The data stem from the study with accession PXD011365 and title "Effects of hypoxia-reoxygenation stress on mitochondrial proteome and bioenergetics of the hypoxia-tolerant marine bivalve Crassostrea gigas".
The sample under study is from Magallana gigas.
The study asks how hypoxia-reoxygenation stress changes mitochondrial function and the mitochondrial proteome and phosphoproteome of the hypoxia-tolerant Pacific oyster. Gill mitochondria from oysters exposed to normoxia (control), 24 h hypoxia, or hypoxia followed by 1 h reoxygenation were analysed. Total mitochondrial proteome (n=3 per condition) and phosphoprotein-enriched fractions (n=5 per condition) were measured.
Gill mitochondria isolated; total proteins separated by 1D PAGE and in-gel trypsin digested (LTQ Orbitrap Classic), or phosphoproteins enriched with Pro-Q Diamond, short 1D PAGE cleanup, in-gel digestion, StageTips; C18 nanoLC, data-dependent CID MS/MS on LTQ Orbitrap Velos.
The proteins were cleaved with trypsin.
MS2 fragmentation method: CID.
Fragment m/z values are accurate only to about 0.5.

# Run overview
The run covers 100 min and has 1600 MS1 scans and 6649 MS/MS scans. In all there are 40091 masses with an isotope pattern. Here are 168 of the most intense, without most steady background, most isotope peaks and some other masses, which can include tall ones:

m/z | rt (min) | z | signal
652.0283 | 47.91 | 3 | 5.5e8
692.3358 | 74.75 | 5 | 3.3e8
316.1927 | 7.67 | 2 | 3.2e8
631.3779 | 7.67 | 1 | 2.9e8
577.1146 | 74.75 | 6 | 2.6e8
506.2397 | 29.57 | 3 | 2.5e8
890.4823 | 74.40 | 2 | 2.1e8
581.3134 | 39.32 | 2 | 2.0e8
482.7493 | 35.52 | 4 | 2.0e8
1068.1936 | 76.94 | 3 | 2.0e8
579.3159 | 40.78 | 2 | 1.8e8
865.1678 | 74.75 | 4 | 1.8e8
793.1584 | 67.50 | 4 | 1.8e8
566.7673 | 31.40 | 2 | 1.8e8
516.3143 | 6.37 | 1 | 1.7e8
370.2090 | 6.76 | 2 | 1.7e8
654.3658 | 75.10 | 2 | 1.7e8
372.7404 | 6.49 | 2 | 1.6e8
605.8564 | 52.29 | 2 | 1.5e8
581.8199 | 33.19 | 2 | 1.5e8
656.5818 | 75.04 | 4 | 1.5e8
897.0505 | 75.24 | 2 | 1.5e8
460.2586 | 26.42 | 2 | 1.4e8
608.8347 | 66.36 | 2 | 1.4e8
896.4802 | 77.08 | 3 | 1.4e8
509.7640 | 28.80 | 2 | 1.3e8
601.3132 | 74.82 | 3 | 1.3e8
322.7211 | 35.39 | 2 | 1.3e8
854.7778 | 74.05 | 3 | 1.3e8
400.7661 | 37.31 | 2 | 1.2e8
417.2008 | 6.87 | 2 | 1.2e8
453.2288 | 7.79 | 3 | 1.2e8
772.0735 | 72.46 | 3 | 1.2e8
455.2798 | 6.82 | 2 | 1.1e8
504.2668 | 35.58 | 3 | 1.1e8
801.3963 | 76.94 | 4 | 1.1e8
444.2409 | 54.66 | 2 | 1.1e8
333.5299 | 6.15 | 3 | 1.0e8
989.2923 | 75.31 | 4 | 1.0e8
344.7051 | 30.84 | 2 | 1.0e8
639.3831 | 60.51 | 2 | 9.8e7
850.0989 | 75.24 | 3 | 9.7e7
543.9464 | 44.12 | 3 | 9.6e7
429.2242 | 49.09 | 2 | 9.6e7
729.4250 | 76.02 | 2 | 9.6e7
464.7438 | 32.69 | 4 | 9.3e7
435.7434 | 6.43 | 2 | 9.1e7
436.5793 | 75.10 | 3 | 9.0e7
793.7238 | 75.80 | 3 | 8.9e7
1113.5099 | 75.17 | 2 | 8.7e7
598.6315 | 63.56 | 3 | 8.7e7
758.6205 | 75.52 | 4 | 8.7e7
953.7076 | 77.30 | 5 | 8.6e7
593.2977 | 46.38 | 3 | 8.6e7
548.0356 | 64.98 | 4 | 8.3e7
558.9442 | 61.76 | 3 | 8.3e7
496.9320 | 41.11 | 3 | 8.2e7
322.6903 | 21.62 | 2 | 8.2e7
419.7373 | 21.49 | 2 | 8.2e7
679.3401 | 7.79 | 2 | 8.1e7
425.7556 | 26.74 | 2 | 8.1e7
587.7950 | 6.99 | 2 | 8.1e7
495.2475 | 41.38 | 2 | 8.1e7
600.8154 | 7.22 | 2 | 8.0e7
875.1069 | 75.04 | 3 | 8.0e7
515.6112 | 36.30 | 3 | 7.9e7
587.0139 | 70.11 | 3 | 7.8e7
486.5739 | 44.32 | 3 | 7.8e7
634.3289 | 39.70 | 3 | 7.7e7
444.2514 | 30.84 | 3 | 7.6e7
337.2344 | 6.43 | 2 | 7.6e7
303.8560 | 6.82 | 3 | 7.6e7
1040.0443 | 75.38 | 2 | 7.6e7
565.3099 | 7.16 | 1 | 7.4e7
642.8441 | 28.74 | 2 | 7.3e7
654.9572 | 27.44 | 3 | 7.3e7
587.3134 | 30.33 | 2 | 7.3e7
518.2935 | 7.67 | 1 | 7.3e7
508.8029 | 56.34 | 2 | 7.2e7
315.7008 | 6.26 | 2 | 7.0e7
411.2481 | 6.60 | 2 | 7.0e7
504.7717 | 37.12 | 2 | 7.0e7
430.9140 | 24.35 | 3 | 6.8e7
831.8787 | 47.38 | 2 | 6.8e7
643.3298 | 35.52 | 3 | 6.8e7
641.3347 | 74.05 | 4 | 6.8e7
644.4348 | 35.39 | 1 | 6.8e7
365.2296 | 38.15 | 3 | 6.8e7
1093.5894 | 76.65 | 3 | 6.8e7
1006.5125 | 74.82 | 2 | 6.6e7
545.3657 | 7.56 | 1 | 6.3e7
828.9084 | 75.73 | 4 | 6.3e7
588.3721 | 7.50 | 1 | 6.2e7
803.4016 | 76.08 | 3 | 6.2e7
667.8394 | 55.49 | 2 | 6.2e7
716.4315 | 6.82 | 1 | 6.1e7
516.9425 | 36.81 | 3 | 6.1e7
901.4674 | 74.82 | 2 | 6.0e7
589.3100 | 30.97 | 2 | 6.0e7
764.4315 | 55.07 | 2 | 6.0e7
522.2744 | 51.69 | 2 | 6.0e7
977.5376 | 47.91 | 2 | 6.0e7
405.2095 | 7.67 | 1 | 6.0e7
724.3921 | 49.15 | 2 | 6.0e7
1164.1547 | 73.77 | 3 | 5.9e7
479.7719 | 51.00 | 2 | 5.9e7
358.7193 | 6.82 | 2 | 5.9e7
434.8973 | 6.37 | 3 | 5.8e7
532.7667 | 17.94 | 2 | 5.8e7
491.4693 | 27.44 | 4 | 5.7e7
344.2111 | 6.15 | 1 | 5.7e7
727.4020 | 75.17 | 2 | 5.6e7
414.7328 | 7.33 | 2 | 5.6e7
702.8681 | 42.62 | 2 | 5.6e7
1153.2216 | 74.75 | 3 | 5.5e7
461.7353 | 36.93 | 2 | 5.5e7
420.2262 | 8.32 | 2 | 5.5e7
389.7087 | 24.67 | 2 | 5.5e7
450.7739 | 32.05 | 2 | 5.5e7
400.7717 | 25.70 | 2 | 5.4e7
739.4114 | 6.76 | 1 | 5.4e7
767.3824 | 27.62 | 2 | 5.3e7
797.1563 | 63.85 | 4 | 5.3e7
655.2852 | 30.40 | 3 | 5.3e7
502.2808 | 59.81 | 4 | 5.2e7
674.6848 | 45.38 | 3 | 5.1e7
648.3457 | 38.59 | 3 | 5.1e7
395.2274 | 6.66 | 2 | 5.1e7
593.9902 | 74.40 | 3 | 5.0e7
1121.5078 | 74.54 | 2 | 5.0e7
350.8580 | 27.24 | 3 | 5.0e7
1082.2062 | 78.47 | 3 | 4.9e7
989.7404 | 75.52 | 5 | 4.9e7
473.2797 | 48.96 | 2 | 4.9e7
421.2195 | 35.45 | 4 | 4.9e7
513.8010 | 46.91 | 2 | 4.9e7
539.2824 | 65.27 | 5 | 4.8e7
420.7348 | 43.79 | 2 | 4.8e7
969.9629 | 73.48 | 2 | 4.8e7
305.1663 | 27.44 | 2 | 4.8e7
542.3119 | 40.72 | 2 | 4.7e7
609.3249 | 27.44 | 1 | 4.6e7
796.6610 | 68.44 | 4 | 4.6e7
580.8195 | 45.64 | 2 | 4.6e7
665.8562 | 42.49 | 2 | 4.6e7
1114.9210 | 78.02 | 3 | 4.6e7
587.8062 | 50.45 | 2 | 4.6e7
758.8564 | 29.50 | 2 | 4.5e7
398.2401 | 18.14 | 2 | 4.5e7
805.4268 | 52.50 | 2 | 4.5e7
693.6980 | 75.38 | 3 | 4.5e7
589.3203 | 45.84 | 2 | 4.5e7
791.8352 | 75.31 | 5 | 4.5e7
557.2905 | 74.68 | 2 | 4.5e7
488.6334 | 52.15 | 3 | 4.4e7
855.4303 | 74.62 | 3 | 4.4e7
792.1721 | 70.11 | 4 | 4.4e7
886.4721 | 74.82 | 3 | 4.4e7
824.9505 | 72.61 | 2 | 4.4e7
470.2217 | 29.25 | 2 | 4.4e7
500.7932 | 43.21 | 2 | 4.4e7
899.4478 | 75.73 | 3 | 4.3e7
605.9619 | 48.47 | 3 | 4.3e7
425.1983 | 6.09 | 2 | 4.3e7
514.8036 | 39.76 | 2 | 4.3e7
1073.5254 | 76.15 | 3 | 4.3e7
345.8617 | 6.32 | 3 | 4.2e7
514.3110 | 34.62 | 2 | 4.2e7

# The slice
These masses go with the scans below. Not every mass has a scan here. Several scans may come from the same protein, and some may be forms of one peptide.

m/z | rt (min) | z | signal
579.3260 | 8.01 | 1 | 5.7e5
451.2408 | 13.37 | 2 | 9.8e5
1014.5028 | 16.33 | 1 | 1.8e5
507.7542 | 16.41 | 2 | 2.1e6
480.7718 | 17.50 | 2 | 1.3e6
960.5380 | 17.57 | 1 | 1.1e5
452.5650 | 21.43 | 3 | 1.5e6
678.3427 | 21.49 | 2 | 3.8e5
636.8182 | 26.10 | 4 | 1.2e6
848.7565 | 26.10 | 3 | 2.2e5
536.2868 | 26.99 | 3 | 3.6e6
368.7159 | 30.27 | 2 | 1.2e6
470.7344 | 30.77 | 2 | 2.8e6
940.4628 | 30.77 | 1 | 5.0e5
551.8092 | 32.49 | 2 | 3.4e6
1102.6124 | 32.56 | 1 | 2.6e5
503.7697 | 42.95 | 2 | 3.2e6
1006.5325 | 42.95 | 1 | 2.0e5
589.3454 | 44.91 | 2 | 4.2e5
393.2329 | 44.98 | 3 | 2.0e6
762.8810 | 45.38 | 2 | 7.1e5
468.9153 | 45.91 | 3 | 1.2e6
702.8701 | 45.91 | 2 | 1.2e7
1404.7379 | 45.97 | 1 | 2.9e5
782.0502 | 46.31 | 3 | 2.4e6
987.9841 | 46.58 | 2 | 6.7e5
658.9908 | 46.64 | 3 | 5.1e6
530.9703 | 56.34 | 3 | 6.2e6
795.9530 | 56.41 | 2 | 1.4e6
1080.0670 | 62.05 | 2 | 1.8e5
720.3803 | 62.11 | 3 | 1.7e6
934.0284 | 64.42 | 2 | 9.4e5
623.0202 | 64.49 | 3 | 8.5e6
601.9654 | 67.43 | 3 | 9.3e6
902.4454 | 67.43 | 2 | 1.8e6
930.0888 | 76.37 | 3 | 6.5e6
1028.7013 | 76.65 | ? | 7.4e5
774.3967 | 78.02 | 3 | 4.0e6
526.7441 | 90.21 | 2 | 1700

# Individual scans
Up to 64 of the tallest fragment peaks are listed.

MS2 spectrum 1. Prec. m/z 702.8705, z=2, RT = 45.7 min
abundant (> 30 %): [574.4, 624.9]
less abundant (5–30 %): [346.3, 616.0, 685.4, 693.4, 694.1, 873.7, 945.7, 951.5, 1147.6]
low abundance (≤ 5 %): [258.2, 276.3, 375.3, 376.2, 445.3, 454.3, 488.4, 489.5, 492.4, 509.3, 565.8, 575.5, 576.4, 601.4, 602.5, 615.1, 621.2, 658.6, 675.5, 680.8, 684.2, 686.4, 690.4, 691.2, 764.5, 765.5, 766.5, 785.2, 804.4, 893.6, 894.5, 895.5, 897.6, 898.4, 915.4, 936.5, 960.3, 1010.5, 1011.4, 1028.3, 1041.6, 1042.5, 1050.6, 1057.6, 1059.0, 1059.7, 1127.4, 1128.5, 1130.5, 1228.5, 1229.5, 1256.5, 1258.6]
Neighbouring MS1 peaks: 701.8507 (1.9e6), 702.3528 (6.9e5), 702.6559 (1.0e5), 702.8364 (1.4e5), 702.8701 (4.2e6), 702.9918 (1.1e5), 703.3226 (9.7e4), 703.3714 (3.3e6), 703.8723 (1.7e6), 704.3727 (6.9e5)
Rank 1: GVTPVFNNMVAQK
Posterior probability: 0.99
Protein: Lysosomal aspartic protease (CGI_10009991, K1P5Z3, Magallana gigas)
Fragment annotation:
mz,ion
346.3,y(3)
445.3,y(4)
574.4,y(10)^2
601.4,b(6)
602.5,b(6) iso1
616.0,y(11)-H2O^2
624.9,y(11)^2
690.4,y(6)
691.2,y(6) iso1
694.1,precursor-H2O^2
804.4,y(7)
951.5,y(8)
1050.6,y(9)
1059.7,b(10)
1147.6,y(10)
1258.6,b(12)

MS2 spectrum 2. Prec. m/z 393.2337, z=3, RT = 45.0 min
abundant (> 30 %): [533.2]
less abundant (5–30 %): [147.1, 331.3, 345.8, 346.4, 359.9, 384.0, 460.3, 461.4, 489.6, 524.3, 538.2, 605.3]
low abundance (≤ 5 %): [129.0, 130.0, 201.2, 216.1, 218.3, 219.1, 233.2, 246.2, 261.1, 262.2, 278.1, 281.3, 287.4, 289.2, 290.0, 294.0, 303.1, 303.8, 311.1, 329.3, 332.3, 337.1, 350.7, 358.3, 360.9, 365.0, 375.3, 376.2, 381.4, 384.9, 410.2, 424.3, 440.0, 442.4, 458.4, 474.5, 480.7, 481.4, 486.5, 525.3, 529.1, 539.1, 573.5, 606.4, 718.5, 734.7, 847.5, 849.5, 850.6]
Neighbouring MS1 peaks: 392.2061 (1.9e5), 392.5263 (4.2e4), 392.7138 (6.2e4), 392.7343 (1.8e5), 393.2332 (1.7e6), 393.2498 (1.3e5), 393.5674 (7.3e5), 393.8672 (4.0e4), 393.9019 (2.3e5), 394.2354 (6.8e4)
Rank 1: LSKEFLELAK
Posterior probability: 0.99
Protein: Band 7 domain-containing protein (A0A8W8J6N8, Magallana gigas)
Fragment annotation:
mz,ion
147.1,y(1)
218.3,y(2)
287.4,y(5)^2
331.3,y(3)
359.9,b(6)^2
424.3,b(7)^2
460.3,y(4)
461.4,y(4) iso1
489.6,y(8)^2
524.3,y(9)-NH3^2 or y(9)-H2O^2
533.2,y(9)^2
573.5,y(5)
605.3,b(5)
606.4,b(5) iso1

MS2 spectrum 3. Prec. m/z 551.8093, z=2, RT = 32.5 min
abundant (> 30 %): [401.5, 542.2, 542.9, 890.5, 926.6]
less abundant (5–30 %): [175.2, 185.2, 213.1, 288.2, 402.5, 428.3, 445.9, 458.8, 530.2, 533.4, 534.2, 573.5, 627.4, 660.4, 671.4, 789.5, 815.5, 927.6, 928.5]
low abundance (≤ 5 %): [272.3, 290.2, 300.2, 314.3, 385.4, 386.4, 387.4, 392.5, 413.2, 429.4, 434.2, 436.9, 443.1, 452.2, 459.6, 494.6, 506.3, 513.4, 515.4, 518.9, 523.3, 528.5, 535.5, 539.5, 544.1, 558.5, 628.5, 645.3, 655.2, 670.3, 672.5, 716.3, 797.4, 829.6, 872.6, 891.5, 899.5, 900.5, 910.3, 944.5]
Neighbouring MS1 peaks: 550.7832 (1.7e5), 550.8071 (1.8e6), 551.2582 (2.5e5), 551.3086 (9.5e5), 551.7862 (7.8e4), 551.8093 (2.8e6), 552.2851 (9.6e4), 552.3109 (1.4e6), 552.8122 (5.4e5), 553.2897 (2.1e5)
Rank 1: VITESDAVIR
Posterior probability: 0.99
Protein: Ganglioside-induced differentiation-associated protein 1 (A0A8W8JW18, Magallana gigas)
Fragment annotation:
mz,ion
175.2,y(1)
185.2,a(2)
213.1,b(2)
288.2,y(2)
314.3,b(3)
387.4,y(3)
445.9,y(8)^2
542.9,precursor-H2O^2
573.5,y(5)
627.4,b(6)-H2O
628.5,b(6)-H2O iso1
645.3,b(6)
660.4,y(6)
716.3,b(7)
789.5,y(7)
797.4,b(8)-H2O
815.5,b(8)
872.6,y(8)-H2O
890.5,y(8)
891.5,y(8) iso1

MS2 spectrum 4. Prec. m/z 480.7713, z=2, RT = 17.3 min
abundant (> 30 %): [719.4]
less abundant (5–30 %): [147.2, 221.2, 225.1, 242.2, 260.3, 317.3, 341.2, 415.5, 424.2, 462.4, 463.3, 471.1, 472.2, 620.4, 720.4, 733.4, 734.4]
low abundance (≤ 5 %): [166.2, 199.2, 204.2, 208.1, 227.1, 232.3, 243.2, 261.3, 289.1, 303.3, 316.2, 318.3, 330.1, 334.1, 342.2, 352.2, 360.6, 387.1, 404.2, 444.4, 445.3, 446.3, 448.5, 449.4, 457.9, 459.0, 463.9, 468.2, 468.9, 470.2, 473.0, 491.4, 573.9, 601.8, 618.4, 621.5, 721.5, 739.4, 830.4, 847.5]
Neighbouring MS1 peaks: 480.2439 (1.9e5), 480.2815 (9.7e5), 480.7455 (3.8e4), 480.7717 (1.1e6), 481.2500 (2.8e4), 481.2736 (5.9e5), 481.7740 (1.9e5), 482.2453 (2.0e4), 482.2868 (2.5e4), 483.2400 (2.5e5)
Rank 1: IQVESTVGK
Posterior probability: 0.99
Protein: Mitochondrial ornithine transporter 1 (A0A8W8MQB9, Magallana gigas)
Fragment annotation:
mz,ion
147.2,y(1)
225.1,b(2)-NH3
242.2,b(2)
341.2,b(3)
424.2,y(8)^2
470.2,b(4)
491.4,y(5)
620.4,y(6)
621.5,y(6) iso1
719.4,y(7)
720.4,y(7) iso1
830.4,y(8)-NH3
847.5,y(8)

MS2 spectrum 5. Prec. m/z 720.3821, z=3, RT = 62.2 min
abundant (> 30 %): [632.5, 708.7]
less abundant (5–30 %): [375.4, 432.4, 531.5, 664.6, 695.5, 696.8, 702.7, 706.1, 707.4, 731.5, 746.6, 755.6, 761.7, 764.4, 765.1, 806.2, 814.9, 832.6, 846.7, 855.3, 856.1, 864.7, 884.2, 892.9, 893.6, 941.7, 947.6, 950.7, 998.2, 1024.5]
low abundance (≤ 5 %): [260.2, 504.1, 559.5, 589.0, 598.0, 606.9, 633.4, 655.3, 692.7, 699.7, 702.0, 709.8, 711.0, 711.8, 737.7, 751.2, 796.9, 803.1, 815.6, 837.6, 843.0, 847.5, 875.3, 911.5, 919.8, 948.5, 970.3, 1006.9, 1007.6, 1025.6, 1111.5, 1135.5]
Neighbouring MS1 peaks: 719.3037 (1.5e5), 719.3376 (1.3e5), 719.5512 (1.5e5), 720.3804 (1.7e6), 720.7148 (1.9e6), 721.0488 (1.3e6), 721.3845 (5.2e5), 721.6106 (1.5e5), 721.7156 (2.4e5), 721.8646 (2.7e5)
Rank 1: YGTGSLKGFLSTDTVTVGDIK
Posterior probability: 0.99
Protein: Lysosomal aspartic protease (CGI_10009991, K1P5Z3, Magallana gigas)
Fragment annotation:
mz,ion
260.2,y(2)
375.4,y(3)
432.4,y(4)
531.5,y(5)
606.9,b(12)^2
632.5,y(6)
633.4,y(6) iso1
664.6,b(13)^2
706.1,b(14)-H2O^2
707.4,b(7)
731.5,y(7)
755.6,b(15)-H2O^2
832.6,y(8)
884.2,b(18)-H2O^2
892.9,b(18)^2
911.5,b(9)
941.7,b(19)-H2O^2
947.6,y(9)
948.5,y(9) iso1
950.7,b(19)^2
970.3,y(19)^2
1024.5,b(10)
1025.6,b(10) iso1

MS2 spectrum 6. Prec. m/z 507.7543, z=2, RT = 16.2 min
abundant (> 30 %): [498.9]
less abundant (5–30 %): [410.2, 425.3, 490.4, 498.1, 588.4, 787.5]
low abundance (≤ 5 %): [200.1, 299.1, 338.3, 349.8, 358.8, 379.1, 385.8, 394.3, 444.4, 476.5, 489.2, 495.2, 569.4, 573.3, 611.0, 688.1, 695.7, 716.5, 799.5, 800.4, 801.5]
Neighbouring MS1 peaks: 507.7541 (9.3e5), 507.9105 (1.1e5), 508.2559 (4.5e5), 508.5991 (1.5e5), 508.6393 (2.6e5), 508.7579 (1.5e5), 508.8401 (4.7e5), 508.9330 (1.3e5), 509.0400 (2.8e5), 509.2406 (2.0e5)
Rank 1: QVAQYSYR
Posterior probability: 0.99
Protein: Dimethylargininase (A0A8W8LID0, Magallana gigas)
Fragment annotation:
mz,ion
200.1,a(2)
338.3,y(2)
394.3,y(6)^2
425.3,y(3)
498.9,precursor-H2O^2
573.3,b(5)-NH3
588.4,y(4)
787.5,y(6)

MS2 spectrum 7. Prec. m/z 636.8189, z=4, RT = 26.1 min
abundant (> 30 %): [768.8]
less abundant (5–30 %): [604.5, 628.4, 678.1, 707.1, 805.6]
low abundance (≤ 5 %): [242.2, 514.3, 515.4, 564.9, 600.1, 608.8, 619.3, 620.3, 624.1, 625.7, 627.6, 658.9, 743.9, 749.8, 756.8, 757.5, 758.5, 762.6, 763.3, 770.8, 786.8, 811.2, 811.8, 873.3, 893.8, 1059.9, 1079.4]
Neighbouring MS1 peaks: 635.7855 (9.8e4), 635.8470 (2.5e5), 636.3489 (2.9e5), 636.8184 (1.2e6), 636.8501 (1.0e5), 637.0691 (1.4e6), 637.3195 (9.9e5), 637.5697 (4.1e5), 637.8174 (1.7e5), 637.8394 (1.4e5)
Rank 1: IQGQSGGMTIGRTENPDQDKNAVK
Posterior probability: 0.90
Protein: Uncharacterized protein (CGI_10003795, K1PCN1, Magallana gigas)
Fragment annotation:
mz,ion
242.2,b(2)
514.3,b(5)
628.4,b(7)
678.1,y(19)^3
707.1,y(20)^3
768.8,y(22)^3
811.2,y(23)^3
1059.9,y(20)^2

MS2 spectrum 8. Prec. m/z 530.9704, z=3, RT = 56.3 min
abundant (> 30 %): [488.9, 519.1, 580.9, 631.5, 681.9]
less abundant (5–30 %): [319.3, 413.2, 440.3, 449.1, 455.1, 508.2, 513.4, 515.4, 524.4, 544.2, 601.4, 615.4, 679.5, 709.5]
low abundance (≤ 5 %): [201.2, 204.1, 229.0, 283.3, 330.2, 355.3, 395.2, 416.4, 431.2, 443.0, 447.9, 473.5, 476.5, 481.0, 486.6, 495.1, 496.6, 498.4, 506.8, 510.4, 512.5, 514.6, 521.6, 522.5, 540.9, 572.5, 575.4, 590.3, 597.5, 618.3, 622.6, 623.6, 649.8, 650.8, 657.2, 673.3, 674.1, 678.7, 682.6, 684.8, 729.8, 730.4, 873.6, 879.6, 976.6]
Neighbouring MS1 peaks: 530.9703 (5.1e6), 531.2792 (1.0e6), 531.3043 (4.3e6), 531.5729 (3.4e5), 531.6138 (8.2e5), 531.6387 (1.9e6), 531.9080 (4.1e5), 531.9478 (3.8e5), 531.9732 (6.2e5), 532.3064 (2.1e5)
Rank 1: DLTTLAPGLHVQAVR
Posterior probability: 0.99
Protein: Band 7 domain-containing protein (A0A8W8J6N8, Magallana gigas)
Fragment annotation:
mz,ion
201.2,a(2)
229.0,b(2)
330.2,b(3)
355.3,y(6)^2
413.2,b(4)-H2O
440.3,y(8)^2
449.1,y(13)-H2O^3
473.5,y(4)
488.9,y(9)^2
510.4,b(10)^2
515.4,y(10)-H2O^2
524.4,y(10)^2
544.2,b(5)
580.9,y(11)^2
597.5,b(6)-H2O
615.4,b(6)
631.5,y(12)^2
681.9,y(13)^2
709.5,y(6)
879.6,y(8)
976.6,y(9)

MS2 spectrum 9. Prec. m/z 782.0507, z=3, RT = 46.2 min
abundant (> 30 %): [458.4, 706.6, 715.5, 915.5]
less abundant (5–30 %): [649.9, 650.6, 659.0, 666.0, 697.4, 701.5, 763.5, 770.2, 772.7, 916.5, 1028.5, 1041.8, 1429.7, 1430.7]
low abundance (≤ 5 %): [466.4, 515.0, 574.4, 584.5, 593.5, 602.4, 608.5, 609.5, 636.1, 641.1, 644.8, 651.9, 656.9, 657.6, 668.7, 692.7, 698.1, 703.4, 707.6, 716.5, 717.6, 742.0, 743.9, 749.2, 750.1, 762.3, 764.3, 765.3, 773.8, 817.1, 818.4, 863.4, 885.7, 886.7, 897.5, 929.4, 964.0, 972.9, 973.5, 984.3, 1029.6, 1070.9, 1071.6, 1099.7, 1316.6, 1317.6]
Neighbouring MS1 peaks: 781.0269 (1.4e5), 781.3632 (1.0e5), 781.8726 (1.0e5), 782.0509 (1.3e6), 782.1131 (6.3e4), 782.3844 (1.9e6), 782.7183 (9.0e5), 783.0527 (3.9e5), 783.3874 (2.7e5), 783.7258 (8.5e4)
Rank 1: YVDENVHTGSTLIPDESSPVGK
Posterior probability: 0.99
Protein: Ganglioside-induced differentiation-associated protein 1 (A0A8W8JW18, Magallana gigas)
Fragment annotation:
mz,ion
458.4,y(9)^2
515.0,y(10)^2
574.4,y(6)
649.9,b(12)-H2O^2
659.0,b(12)^2
706.6,b(13)-H2O^2
715.5,b(13)^2
818.4,y(8)
915.5,y(9)
916.5,y(9) iso1
929.4,b(17)^2
972.9,b(18)^2
1028.5,y(10)
1029.6,y(10) iso1
1041.8,y(20)^2
1070.9,b(20)^2
1316.6,b(12)
1317.6,b(12) iso1
1429.7,b(13)
1430.7,b(13) iso1

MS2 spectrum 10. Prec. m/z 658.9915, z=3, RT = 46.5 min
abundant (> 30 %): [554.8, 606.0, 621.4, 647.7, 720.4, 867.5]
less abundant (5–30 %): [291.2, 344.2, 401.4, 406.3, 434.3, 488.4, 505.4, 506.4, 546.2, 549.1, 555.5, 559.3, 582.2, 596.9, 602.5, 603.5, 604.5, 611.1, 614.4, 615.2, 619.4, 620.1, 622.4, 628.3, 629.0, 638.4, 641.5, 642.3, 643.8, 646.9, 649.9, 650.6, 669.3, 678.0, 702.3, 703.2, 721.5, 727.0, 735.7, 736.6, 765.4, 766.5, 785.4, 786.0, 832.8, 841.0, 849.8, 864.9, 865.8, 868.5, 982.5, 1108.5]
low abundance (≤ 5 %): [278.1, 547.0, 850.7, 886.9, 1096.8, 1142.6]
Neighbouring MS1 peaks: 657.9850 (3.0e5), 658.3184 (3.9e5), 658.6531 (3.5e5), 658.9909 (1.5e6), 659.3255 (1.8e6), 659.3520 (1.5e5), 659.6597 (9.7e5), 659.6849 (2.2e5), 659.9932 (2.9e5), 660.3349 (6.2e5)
Rank 1: YNKVFINNDFVDSQSGK
Posterior probability: 0.99
Protein: aldehyde dehydrogenase (NAD(+)) (CGI_10012671, K1QNT7, Magallana gigas)
Fragment annotation:
mz,ion
278.1,b(2)
291.2,y(3)
406.3,b(3)
434.3,y(8)^2
505.4,b(4)
506.4,y(5)
549.1,y(10)^2
554.8,b(9)^2
596.9,y(11)-H2O^2
606.0,y(11)^2
619.4,b(10)-H2O^2
621.4,y(6)
622.4,y(6) iso1
628.3,b(10)^2
678.0,b(11)^2
720.4,y(7)
721.5,y(7) iso1
735.7,b(12)^2 or y(13)^2
765.4,b(6)
766.5,b(6) iso1
785.4,y(14)^2
849.8,y(15)^2
867.5,y(8)
868.5,y(8) iso1
982.5,y(9)
1108.5,b(9)

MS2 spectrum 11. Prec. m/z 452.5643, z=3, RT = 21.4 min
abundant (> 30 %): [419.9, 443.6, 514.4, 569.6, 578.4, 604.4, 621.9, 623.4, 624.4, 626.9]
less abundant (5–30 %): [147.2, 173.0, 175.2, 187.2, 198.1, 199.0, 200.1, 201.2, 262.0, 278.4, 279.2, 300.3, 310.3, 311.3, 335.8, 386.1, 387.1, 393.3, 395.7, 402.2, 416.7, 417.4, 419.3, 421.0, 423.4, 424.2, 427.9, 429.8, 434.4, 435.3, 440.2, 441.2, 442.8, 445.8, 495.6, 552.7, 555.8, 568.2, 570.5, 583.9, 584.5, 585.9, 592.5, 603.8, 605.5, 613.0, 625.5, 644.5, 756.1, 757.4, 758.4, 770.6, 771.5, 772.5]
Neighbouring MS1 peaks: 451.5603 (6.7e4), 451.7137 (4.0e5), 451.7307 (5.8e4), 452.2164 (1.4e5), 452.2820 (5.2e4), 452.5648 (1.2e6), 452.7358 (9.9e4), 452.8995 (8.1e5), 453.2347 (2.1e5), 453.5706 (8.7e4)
Rank 1: ISQIEDDTHVAK
Posterior probability: 0.99
Protein: Band 7 domain-containing protein (A0A8W8J6N8, Magallana gigas)
Fragment annotation:
mz,ion
147.2,y(1)
173.0,a(2)
201.2,b(2)
278.4,y(5)^2
335.8,y(6)^2
386.1,y(10)^3
393.3,y(7)^2
424.2,b(4)-H2O
442.8,b(8)-H2O^2
514.4,y(9)^2
578.4,y(10)^2
621.9,y(11)^2

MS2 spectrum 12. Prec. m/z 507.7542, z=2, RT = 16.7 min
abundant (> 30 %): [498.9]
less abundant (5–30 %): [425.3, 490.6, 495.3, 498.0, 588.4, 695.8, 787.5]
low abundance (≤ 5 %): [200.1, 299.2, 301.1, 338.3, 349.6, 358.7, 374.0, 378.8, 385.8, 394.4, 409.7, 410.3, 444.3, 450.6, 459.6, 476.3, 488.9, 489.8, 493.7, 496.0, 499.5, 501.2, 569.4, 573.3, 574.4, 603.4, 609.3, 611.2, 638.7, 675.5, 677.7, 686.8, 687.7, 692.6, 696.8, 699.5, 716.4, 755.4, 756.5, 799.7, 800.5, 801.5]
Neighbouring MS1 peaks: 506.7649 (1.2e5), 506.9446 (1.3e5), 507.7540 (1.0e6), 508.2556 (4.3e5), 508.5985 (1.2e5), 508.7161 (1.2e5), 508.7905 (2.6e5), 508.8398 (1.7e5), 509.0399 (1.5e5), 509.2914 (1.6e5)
The same precursor as scan 6. The peaks in common include that scan's y(2), y(3), y(4), y(6) and y(6)^2.
Rank 1: QVAQYSYR
Posterior probability: 0.98
Protein: Dimethylargininase (A0A8W8LID0, Magallana gigas)
Fragment annotation:
mz,ion
338.3,y(2)
358.7,y(5)^2
394.4,y(6)^2
410.3,b(4)-NH3
425.3,y(3)
498.9,precursor-H2O^2
573.3,b(5)-NH3
574.4,b(5)-NH3 iso1
588.4,y(4)
716.4,y(5)
787.5,y(6)

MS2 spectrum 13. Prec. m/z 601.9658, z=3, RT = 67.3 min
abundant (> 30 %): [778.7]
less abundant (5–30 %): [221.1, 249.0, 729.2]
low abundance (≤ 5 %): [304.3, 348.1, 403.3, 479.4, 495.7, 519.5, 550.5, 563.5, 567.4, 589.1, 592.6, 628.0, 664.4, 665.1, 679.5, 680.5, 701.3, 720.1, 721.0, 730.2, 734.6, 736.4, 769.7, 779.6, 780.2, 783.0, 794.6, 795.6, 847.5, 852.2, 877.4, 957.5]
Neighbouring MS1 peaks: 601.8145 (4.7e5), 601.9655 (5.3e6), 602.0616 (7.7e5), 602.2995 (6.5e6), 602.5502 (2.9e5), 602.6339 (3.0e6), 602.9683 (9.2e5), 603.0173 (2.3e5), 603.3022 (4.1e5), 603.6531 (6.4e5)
Rank 1: TFVEEKIYDEFVER
Posterior probability: 0.99
Protein: aldehyde dehydrogenase (NAD(+)) (CGI_10012671, K1QNT7, Magallana gigas)
Fragment annotation:
mz,ion
221.1,a(2)
403.3,y(3)
479.4,y(7)^2
550.5,y(4)
664.4,y(10)^2
679.5,y(5)
680.5,y(5) iso1
720.1,y(11)-H2O^2
729.2,y(11)^2
778.7,y(12)^2
794.6,y(6)
795.6,y(6) iso1
847.5,b(7)
957.5,y(7)

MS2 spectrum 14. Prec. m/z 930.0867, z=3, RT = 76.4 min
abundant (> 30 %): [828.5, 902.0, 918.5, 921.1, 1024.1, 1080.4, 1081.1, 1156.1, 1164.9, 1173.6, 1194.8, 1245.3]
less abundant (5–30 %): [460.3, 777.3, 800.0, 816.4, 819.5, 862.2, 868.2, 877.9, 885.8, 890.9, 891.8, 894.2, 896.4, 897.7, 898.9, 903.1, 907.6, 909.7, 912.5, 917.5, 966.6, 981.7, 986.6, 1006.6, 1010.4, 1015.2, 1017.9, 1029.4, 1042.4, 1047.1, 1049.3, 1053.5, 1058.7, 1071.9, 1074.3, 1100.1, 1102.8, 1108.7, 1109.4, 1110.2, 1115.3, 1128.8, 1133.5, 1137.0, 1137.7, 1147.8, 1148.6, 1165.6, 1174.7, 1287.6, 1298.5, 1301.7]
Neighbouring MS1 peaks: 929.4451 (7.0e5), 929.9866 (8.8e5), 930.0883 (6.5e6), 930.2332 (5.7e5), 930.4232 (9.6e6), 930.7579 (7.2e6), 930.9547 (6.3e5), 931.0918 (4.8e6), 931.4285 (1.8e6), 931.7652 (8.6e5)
Rank 1: DALTDLLDEFGTDDHEGQNELPESK
Posterior probability: 0.99
Protein: Transcriptional activator protein Pur-alpha (CGI_10018991, K1RWS2, Magallana gigas)
Fragment annotation:
mz,ion
460.3,y(4)
800.0,y(14)^2
816.4,y(7)
828.5,y(15)^2
894.2,b(16)^2
902.0,y(16)^2
966.6,y(17)^2
986.6,b(9)
1024.1,y(18)^2
1080.4,y(19)^2
1108.7,b(20)^2
1133.5,b(10)
1137.0,y(20)^2
1156.1,b(21)-H2O^2
1164.9,b(21)^2
1194.8,y(21)^2
1245.3,y(22)^2
1301.7,y(23)^2

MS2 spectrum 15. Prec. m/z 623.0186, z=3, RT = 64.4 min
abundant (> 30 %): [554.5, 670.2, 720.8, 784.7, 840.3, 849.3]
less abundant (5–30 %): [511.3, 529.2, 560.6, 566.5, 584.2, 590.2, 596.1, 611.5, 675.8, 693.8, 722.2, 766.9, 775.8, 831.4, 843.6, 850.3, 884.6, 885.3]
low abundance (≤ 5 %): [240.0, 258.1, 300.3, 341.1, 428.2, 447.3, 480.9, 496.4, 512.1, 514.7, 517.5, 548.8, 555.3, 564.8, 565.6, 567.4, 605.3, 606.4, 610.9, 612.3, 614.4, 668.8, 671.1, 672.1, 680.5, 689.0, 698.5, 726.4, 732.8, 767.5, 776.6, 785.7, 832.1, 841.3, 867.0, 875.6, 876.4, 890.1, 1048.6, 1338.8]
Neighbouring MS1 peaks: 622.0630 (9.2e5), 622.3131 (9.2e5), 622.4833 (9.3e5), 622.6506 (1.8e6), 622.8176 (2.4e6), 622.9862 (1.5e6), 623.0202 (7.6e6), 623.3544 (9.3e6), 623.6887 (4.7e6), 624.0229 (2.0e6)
Rank 1: VAEQTPLTALYIAHLAR
Posterior probability: 0.99
Protein: aldehyde dehydrogenase (NAD(+)) (CGI_10012671, K1QNT7, Magallana gigas)
Fragment annotation:
mz,ion
300.3,b(3)
428.2,b(4)
496.4,y(4)
511.3,b(5)-H2O
529.2,b(5)
560.6,y(15)-H2O^3
566.5,y(15)^3
670.2,y(12)^2
680.5,y(6)
720.8,y(13)^2
775.8,y(14)-H2O^2 or y(14)-NH3^2
784.7,y(14)^2
840.3,b(8) or y(15)-H2O^2
843.6,y(7)
849.3,y(15)^2
884.6,y(16)^2
1338.8,y(12)

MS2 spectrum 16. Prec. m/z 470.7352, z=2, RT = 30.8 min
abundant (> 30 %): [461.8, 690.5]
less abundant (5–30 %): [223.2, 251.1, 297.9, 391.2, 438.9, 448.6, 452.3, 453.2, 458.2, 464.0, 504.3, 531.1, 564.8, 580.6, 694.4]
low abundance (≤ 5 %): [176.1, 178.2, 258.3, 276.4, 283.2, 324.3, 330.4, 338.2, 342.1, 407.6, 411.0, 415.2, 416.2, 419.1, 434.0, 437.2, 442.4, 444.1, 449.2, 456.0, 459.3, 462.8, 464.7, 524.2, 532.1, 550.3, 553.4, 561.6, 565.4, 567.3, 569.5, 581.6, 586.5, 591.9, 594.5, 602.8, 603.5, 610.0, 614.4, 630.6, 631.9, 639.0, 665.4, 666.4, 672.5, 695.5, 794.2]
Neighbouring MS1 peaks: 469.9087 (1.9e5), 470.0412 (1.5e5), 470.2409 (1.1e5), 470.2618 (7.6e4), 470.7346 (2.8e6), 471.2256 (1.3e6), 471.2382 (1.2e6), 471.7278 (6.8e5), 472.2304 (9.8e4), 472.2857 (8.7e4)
Rank 1: SYSVLDEK
Posterior probability: 0.99
Protein: Dimethylargininase (A0A8W8LID0, Magallana gigas)
Fragment annotation:
mz,ion
223.2,a(2)
251.1,b(2)
258.3,y(2)-H2O
276.4,y(2)
338.2,b(3)
391.2,y(3)
437.2,b(4)
461.8,precursor-H2O^2
504.3,y(4)
550.3,b(5)
665.4,b(6)
672.5,y(6)-H2O
690.5,y(6)

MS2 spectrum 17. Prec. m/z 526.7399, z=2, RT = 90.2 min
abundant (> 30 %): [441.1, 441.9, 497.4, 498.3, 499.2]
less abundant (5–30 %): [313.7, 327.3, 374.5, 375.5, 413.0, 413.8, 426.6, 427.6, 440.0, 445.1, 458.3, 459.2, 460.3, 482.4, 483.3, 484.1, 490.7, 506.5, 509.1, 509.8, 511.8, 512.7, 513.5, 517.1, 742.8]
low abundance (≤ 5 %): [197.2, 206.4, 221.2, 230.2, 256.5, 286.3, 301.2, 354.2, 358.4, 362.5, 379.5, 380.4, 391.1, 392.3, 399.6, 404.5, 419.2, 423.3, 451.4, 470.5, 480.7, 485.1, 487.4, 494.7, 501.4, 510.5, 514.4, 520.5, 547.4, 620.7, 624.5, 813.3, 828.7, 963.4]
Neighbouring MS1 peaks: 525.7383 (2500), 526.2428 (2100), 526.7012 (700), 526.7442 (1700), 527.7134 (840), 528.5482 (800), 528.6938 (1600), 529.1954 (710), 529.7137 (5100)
Rank 1: no confident match

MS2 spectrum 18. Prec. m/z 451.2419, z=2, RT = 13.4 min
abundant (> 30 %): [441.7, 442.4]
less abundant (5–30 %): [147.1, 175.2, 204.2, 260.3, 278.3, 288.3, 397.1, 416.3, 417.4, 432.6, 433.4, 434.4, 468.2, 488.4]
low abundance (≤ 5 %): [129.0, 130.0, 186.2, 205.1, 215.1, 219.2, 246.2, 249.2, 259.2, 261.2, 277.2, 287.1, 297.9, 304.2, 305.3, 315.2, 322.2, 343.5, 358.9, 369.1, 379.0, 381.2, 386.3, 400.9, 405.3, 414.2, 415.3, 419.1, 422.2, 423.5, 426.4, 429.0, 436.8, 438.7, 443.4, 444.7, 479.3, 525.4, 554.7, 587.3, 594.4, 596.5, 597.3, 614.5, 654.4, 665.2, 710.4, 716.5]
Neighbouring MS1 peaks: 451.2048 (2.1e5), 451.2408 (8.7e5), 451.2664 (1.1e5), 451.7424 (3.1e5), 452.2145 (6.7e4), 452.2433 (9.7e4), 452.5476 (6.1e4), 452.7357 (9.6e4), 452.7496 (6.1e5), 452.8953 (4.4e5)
Rank 1: QGEVAEIR
Posterior probability: 0.99
Protein: Dimethylargininase (A0A8W8LID0, Magallana gigas)
Fragment annotation:
mz,ion
175.2,y(1)
186.2,b(2)
288.3,y(2)
417.4,y(3)
442.4,precursor-H2O^2
488.4,y(4)
587.3,y(5)
597.3,b(6)-NH3

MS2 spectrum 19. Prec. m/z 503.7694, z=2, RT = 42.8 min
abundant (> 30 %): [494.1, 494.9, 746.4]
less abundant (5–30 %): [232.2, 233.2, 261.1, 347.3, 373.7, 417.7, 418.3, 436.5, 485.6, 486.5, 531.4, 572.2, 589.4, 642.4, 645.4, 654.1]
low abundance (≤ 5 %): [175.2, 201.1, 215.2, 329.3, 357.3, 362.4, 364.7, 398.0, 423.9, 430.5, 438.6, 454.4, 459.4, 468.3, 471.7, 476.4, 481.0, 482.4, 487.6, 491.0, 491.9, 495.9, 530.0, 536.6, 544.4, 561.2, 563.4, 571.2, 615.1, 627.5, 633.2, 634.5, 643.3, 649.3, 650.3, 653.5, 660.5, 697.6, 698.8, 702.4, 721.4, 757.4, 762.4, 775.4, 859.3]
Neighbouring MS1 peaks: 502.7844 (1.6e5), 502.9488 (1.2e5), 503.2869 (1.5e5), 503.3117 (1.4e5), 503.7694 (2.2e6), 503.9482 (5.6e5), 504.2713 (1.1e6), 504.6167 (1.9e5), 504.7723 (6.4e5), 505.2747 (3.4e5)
Rank 1: FLTNLADGR
Posterior probability: 0.99
Protein: Mitochondrial ornithine transporter 1 (A0A8W8MQB9, Magallana gigas)
Fragment annotation:
mz,ion
175.2,y(1)
232.2,y(2)
233.2,a(2)
347.3,y(3)
362.4,b(3)
373.7,y(7)^2
418.3,y(4)
494.9,precursor-H2O^2
531.4,y(5)
589.4,b(5)
627.5,y(6)-H2O
642.4,b(6)-H2O
645.4,y(6)
660.5,b(6)
746.4,y(7)
757.4,b(7)-H2O
775.4,b(7)

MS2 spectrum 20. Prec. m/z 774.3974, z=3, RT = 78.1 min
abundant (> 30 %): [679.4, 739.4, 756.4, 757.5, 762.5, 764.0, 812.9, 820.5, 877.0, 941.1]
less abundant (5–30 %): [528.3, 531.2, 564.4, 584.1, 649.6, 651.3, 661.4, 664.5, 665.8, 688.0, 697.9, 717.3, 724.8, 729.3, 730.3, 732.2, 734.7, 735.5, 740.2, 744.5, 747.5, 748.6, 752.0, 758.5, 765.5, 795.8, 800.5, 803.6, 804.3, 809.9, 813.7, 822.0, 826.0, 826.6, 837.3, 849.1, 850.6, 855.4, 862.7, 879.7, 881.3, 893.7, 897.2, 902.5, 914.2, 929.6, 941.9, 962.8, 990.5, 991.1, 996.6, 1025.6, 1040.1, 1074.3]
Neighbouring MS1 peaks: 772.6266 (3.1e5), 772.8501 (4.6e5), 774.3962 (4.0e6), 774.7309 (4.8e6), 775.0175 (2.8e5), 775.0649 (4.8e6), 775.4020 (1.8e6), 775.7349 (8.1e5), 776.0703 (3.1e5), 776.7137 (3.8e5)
Rank 1: ELVVQILNDLEKTFDEMER
Posterior probability: 0.99
Protein: Ganglioside-induced differentiation-associated protein 1 (A0A8W8JW18, Magallana gigas)
Fragment annotation:
mz,ion
564.4,y(4)
649.6,y(10)^2
679.4,y(5)
697.9,b(12)^2 or y(11)-H2O^2
748.6,b(13)^2
764.0,y(12)^2
812.9,b(14)-H2O^2
820.5,y(13)^2
822.0,b(14)^2
877.0,y(14)^2
879.7,b(15)^2
941.1,y(15)^2
990.5,y(16)^2
1040.1,y(17)^2
1074.3,b(18)^2

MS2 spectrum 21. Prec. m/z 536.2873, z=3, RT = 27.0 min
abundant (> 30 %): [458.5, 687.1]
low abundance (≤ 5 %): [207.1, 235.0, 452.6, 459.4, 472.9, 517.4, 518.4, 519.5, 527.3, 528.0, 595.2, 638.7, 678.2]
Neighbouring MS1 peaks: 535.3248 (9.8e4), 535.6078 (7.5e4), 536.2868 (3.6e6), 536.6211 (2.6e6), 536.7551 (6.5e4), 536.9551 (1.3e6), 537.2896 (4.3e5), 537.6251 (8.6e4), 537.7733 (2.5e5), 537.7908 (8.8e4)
Rank 1: AYPSNTIIHHQIGR
Posterior probability: 0.90
Protein: Failed axon connections-like protein (A0A8W8KY14, Magallana gigas)
Fragment annotation:
mz,ion
207.1,a(2)
235.0,b(2)
458.5,y(12)^3
687.1,y(12)^2

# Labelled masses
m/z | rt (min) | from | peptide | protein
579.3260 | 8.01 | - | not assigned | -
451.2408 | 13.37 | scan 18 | QGEVAEIR | Dimethylargininase (A0A8W8LID0)
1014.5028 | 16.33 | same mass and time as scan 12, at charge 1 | QVAQYSYR | Dimethylargininase (A0A8W8LID0)
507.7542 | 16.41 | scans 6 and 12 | QVAQYSYR | Dimethylargininase (A0A8W8LID0)
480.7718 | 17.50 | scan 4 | IQVESTVGK | Mitochondrial ornithine transporter 1 (A0A8W8MQB9)
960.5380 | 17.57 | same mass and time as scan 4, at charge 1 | IQVESTVGK | Mitochondrial ornithine transporter 1 (A0A8W8MQB9)
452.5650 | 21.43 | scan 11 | ISQIEDDTHVAK | Band 7 domain-containing protein (A0A8W8J6N8)
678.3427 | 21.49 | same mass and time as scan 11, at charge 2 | ISQIEDDTHVAK | Band 7 domain-containing protein (A0A8W8J6N8)
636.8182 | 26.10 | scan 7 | IQGQSGGMTIGRTENPDQDKNAVK | Uncharacterized protein (K1PCN1)
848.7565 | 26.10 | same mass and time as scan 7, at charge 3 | IQGQSGGMTIGRTENPDQDKNAVK | Uncharacterized protein (K1PCN1)
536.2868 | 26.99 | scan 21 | AYPSNTIIHHQIGR | Failed axon connections-like protein (A0A8W8KY14)
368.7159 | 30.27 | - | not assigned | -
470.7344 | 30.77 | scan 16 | SYSVLDEK | Dimethylargininase (A0A8W8LID0)
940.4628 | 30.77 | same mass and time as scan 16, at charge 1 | SYSVLDEK | Dimethylargininase (A0A8W8LID0)
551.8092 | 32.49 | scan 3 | VITESDAVIR | Ganglioside-induced differentiation-associated protein 1 (A0A8W8JW18)
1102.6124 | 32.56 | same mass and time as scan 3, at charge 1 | VITESDAVIR | Ganglioside-induced differentiation-associated protein 1 (A0A8W8JW18)
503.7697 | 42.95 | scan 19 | FLTNLADGR | Mitochondrial ornithine transporter 1 (A0A8W8MQB9)
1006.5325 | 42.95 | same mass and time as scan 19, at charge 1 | FLTNLADGR | Mitochondrial ornithine transporter 1 (A0A8W8MQB9)
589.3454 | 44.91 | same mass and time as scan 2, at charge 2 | LSKEFLELAK | Band 7 domain-containing protein (A0A8W8J6N8)
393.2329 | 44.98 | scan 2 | LSKEFLELAK | Band 7 domain-containing protein (A0A8W8J6N8)
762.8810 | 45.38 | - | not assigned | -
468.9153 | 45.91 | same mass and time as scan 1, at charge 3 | GVTPVFNNMVAQK | Lysosomal aspartic protease (K1P5Z3)
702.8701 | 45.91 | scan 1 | GVTPVFNNMVAQK | Lysosomal aspartic protease (K1P5Z3)
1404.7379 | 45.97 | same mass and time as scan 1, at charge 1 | GVTPVFNNMVAQK | Lysosomal aspartic protease (K1P5Z3)
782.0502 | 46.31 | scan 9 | YVDENVHTGSTLIPDESSPVGK | Ganglioside-induced differentiation-associated protein 1 (A0A8W8JW18)
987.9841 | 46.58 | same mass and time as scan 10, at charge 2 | YNKVFINNDFVDSQSGK | aldehyde dehydrogenase (NAD(+)) (K1QNT7)
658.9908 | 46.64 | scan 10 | YNKVFINNDFVDSQSGK | aldehyde dehydrogenase (NAD(+)) (K1QNT7)
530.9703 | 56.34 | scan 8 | DLTTLAPGLHVQAVR | Band 7 domain-containing protein (A0A8W8J6N8)
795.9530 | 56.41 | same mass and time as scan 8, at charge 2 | DLTTLAPGLHVQAVR | Band 7 domain-containing protein (A0A8W8J6N8)
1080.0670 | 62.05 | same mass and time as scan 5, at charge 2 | YGTGSLKGFLSTDTVTVGDIK | Lysosomal aspartic protease (K1P5Z3)
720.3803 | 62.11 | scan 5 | YGTGSLKGFLSTDTVTVGDIK | Lysosomal aspartic protease (K1P5Z3)
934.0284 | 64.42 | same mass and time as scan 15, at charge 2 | VAEQTPLTALYIAHLAR | aldehyde dehydrogenase (NAD(+)) (K1QNT7)
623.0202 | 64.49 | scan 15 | VAEQTPLTALYIAHLAR | aldehyde dehydrogenase (NAD(+)) (K1QNT7)
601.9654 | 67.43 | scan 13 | TFVEEKIYDEFVER | aldehyde dehydrogenase (NAD(+)) (K1QNT7)
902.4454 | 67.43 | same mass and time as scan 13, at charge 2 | TFVEEKIYDEFVER | aldehyde dehydrogenase (NAD(+)) (K1QNT7)
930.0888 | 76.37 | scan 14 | DALTDLLDEFGTDDHEGQNELPESK | Transcriptional activator protein Pur-alpha (K1RWS2)
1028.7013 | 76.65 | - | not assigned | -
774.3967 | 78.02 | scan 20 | ELVVQILNDLEKTFDEMER | Ganglioside-induced differentiation-associated protein 1 (A0A8W8JW18)
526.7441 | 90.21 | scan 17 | not assigned | -

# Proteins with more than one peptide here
- Scans 1 and 5: 2 peptides of Lysosomal aspartic protease (CGI_10009991, K1P5Z3, Magallana gigas). These scans cover residues 133-153 and 190-202 of its 439 residues.
- Scans 2, 8 and 11: 3 peptides of Band 7 domain-containing protein (A0A8W8J6N8, Magallana gigas). These scans cover residues 156-170, 243-254 and 277-286 of its 327 residues.
- Scans 3, 9 and 20: 3 peptides of Ganglioside-induced differentiation-associated protein 1 (A0A8W8JW18, Magallana gigas). These scans cover residues 64-95 and 181-199 of its 311 residues.
- Scans 4 and 19: 2 peptides of Mitochondrial ornithine transporter 1 (A0A8W8MQB9, Magallana gigas). These scans cover residues 269-277 and 326-334 of its 334 residues.
- Scans 6, 12, 16 and 18: 3 peptides of Dimethylargininase (A0A8W8LID0, Magallana gigas). These scans cover residues 95-102, 201-208 and 239-246 of its 300 residues.
- Scans 10, 13 and 15: 3 peptides of aldehyde dehydrogenase (NAD(+)) (CGI_10012671, K1QNT7, Magallana gigas). These scans cover residues 38-54, 212-228 and 327-340 of its 519 residues.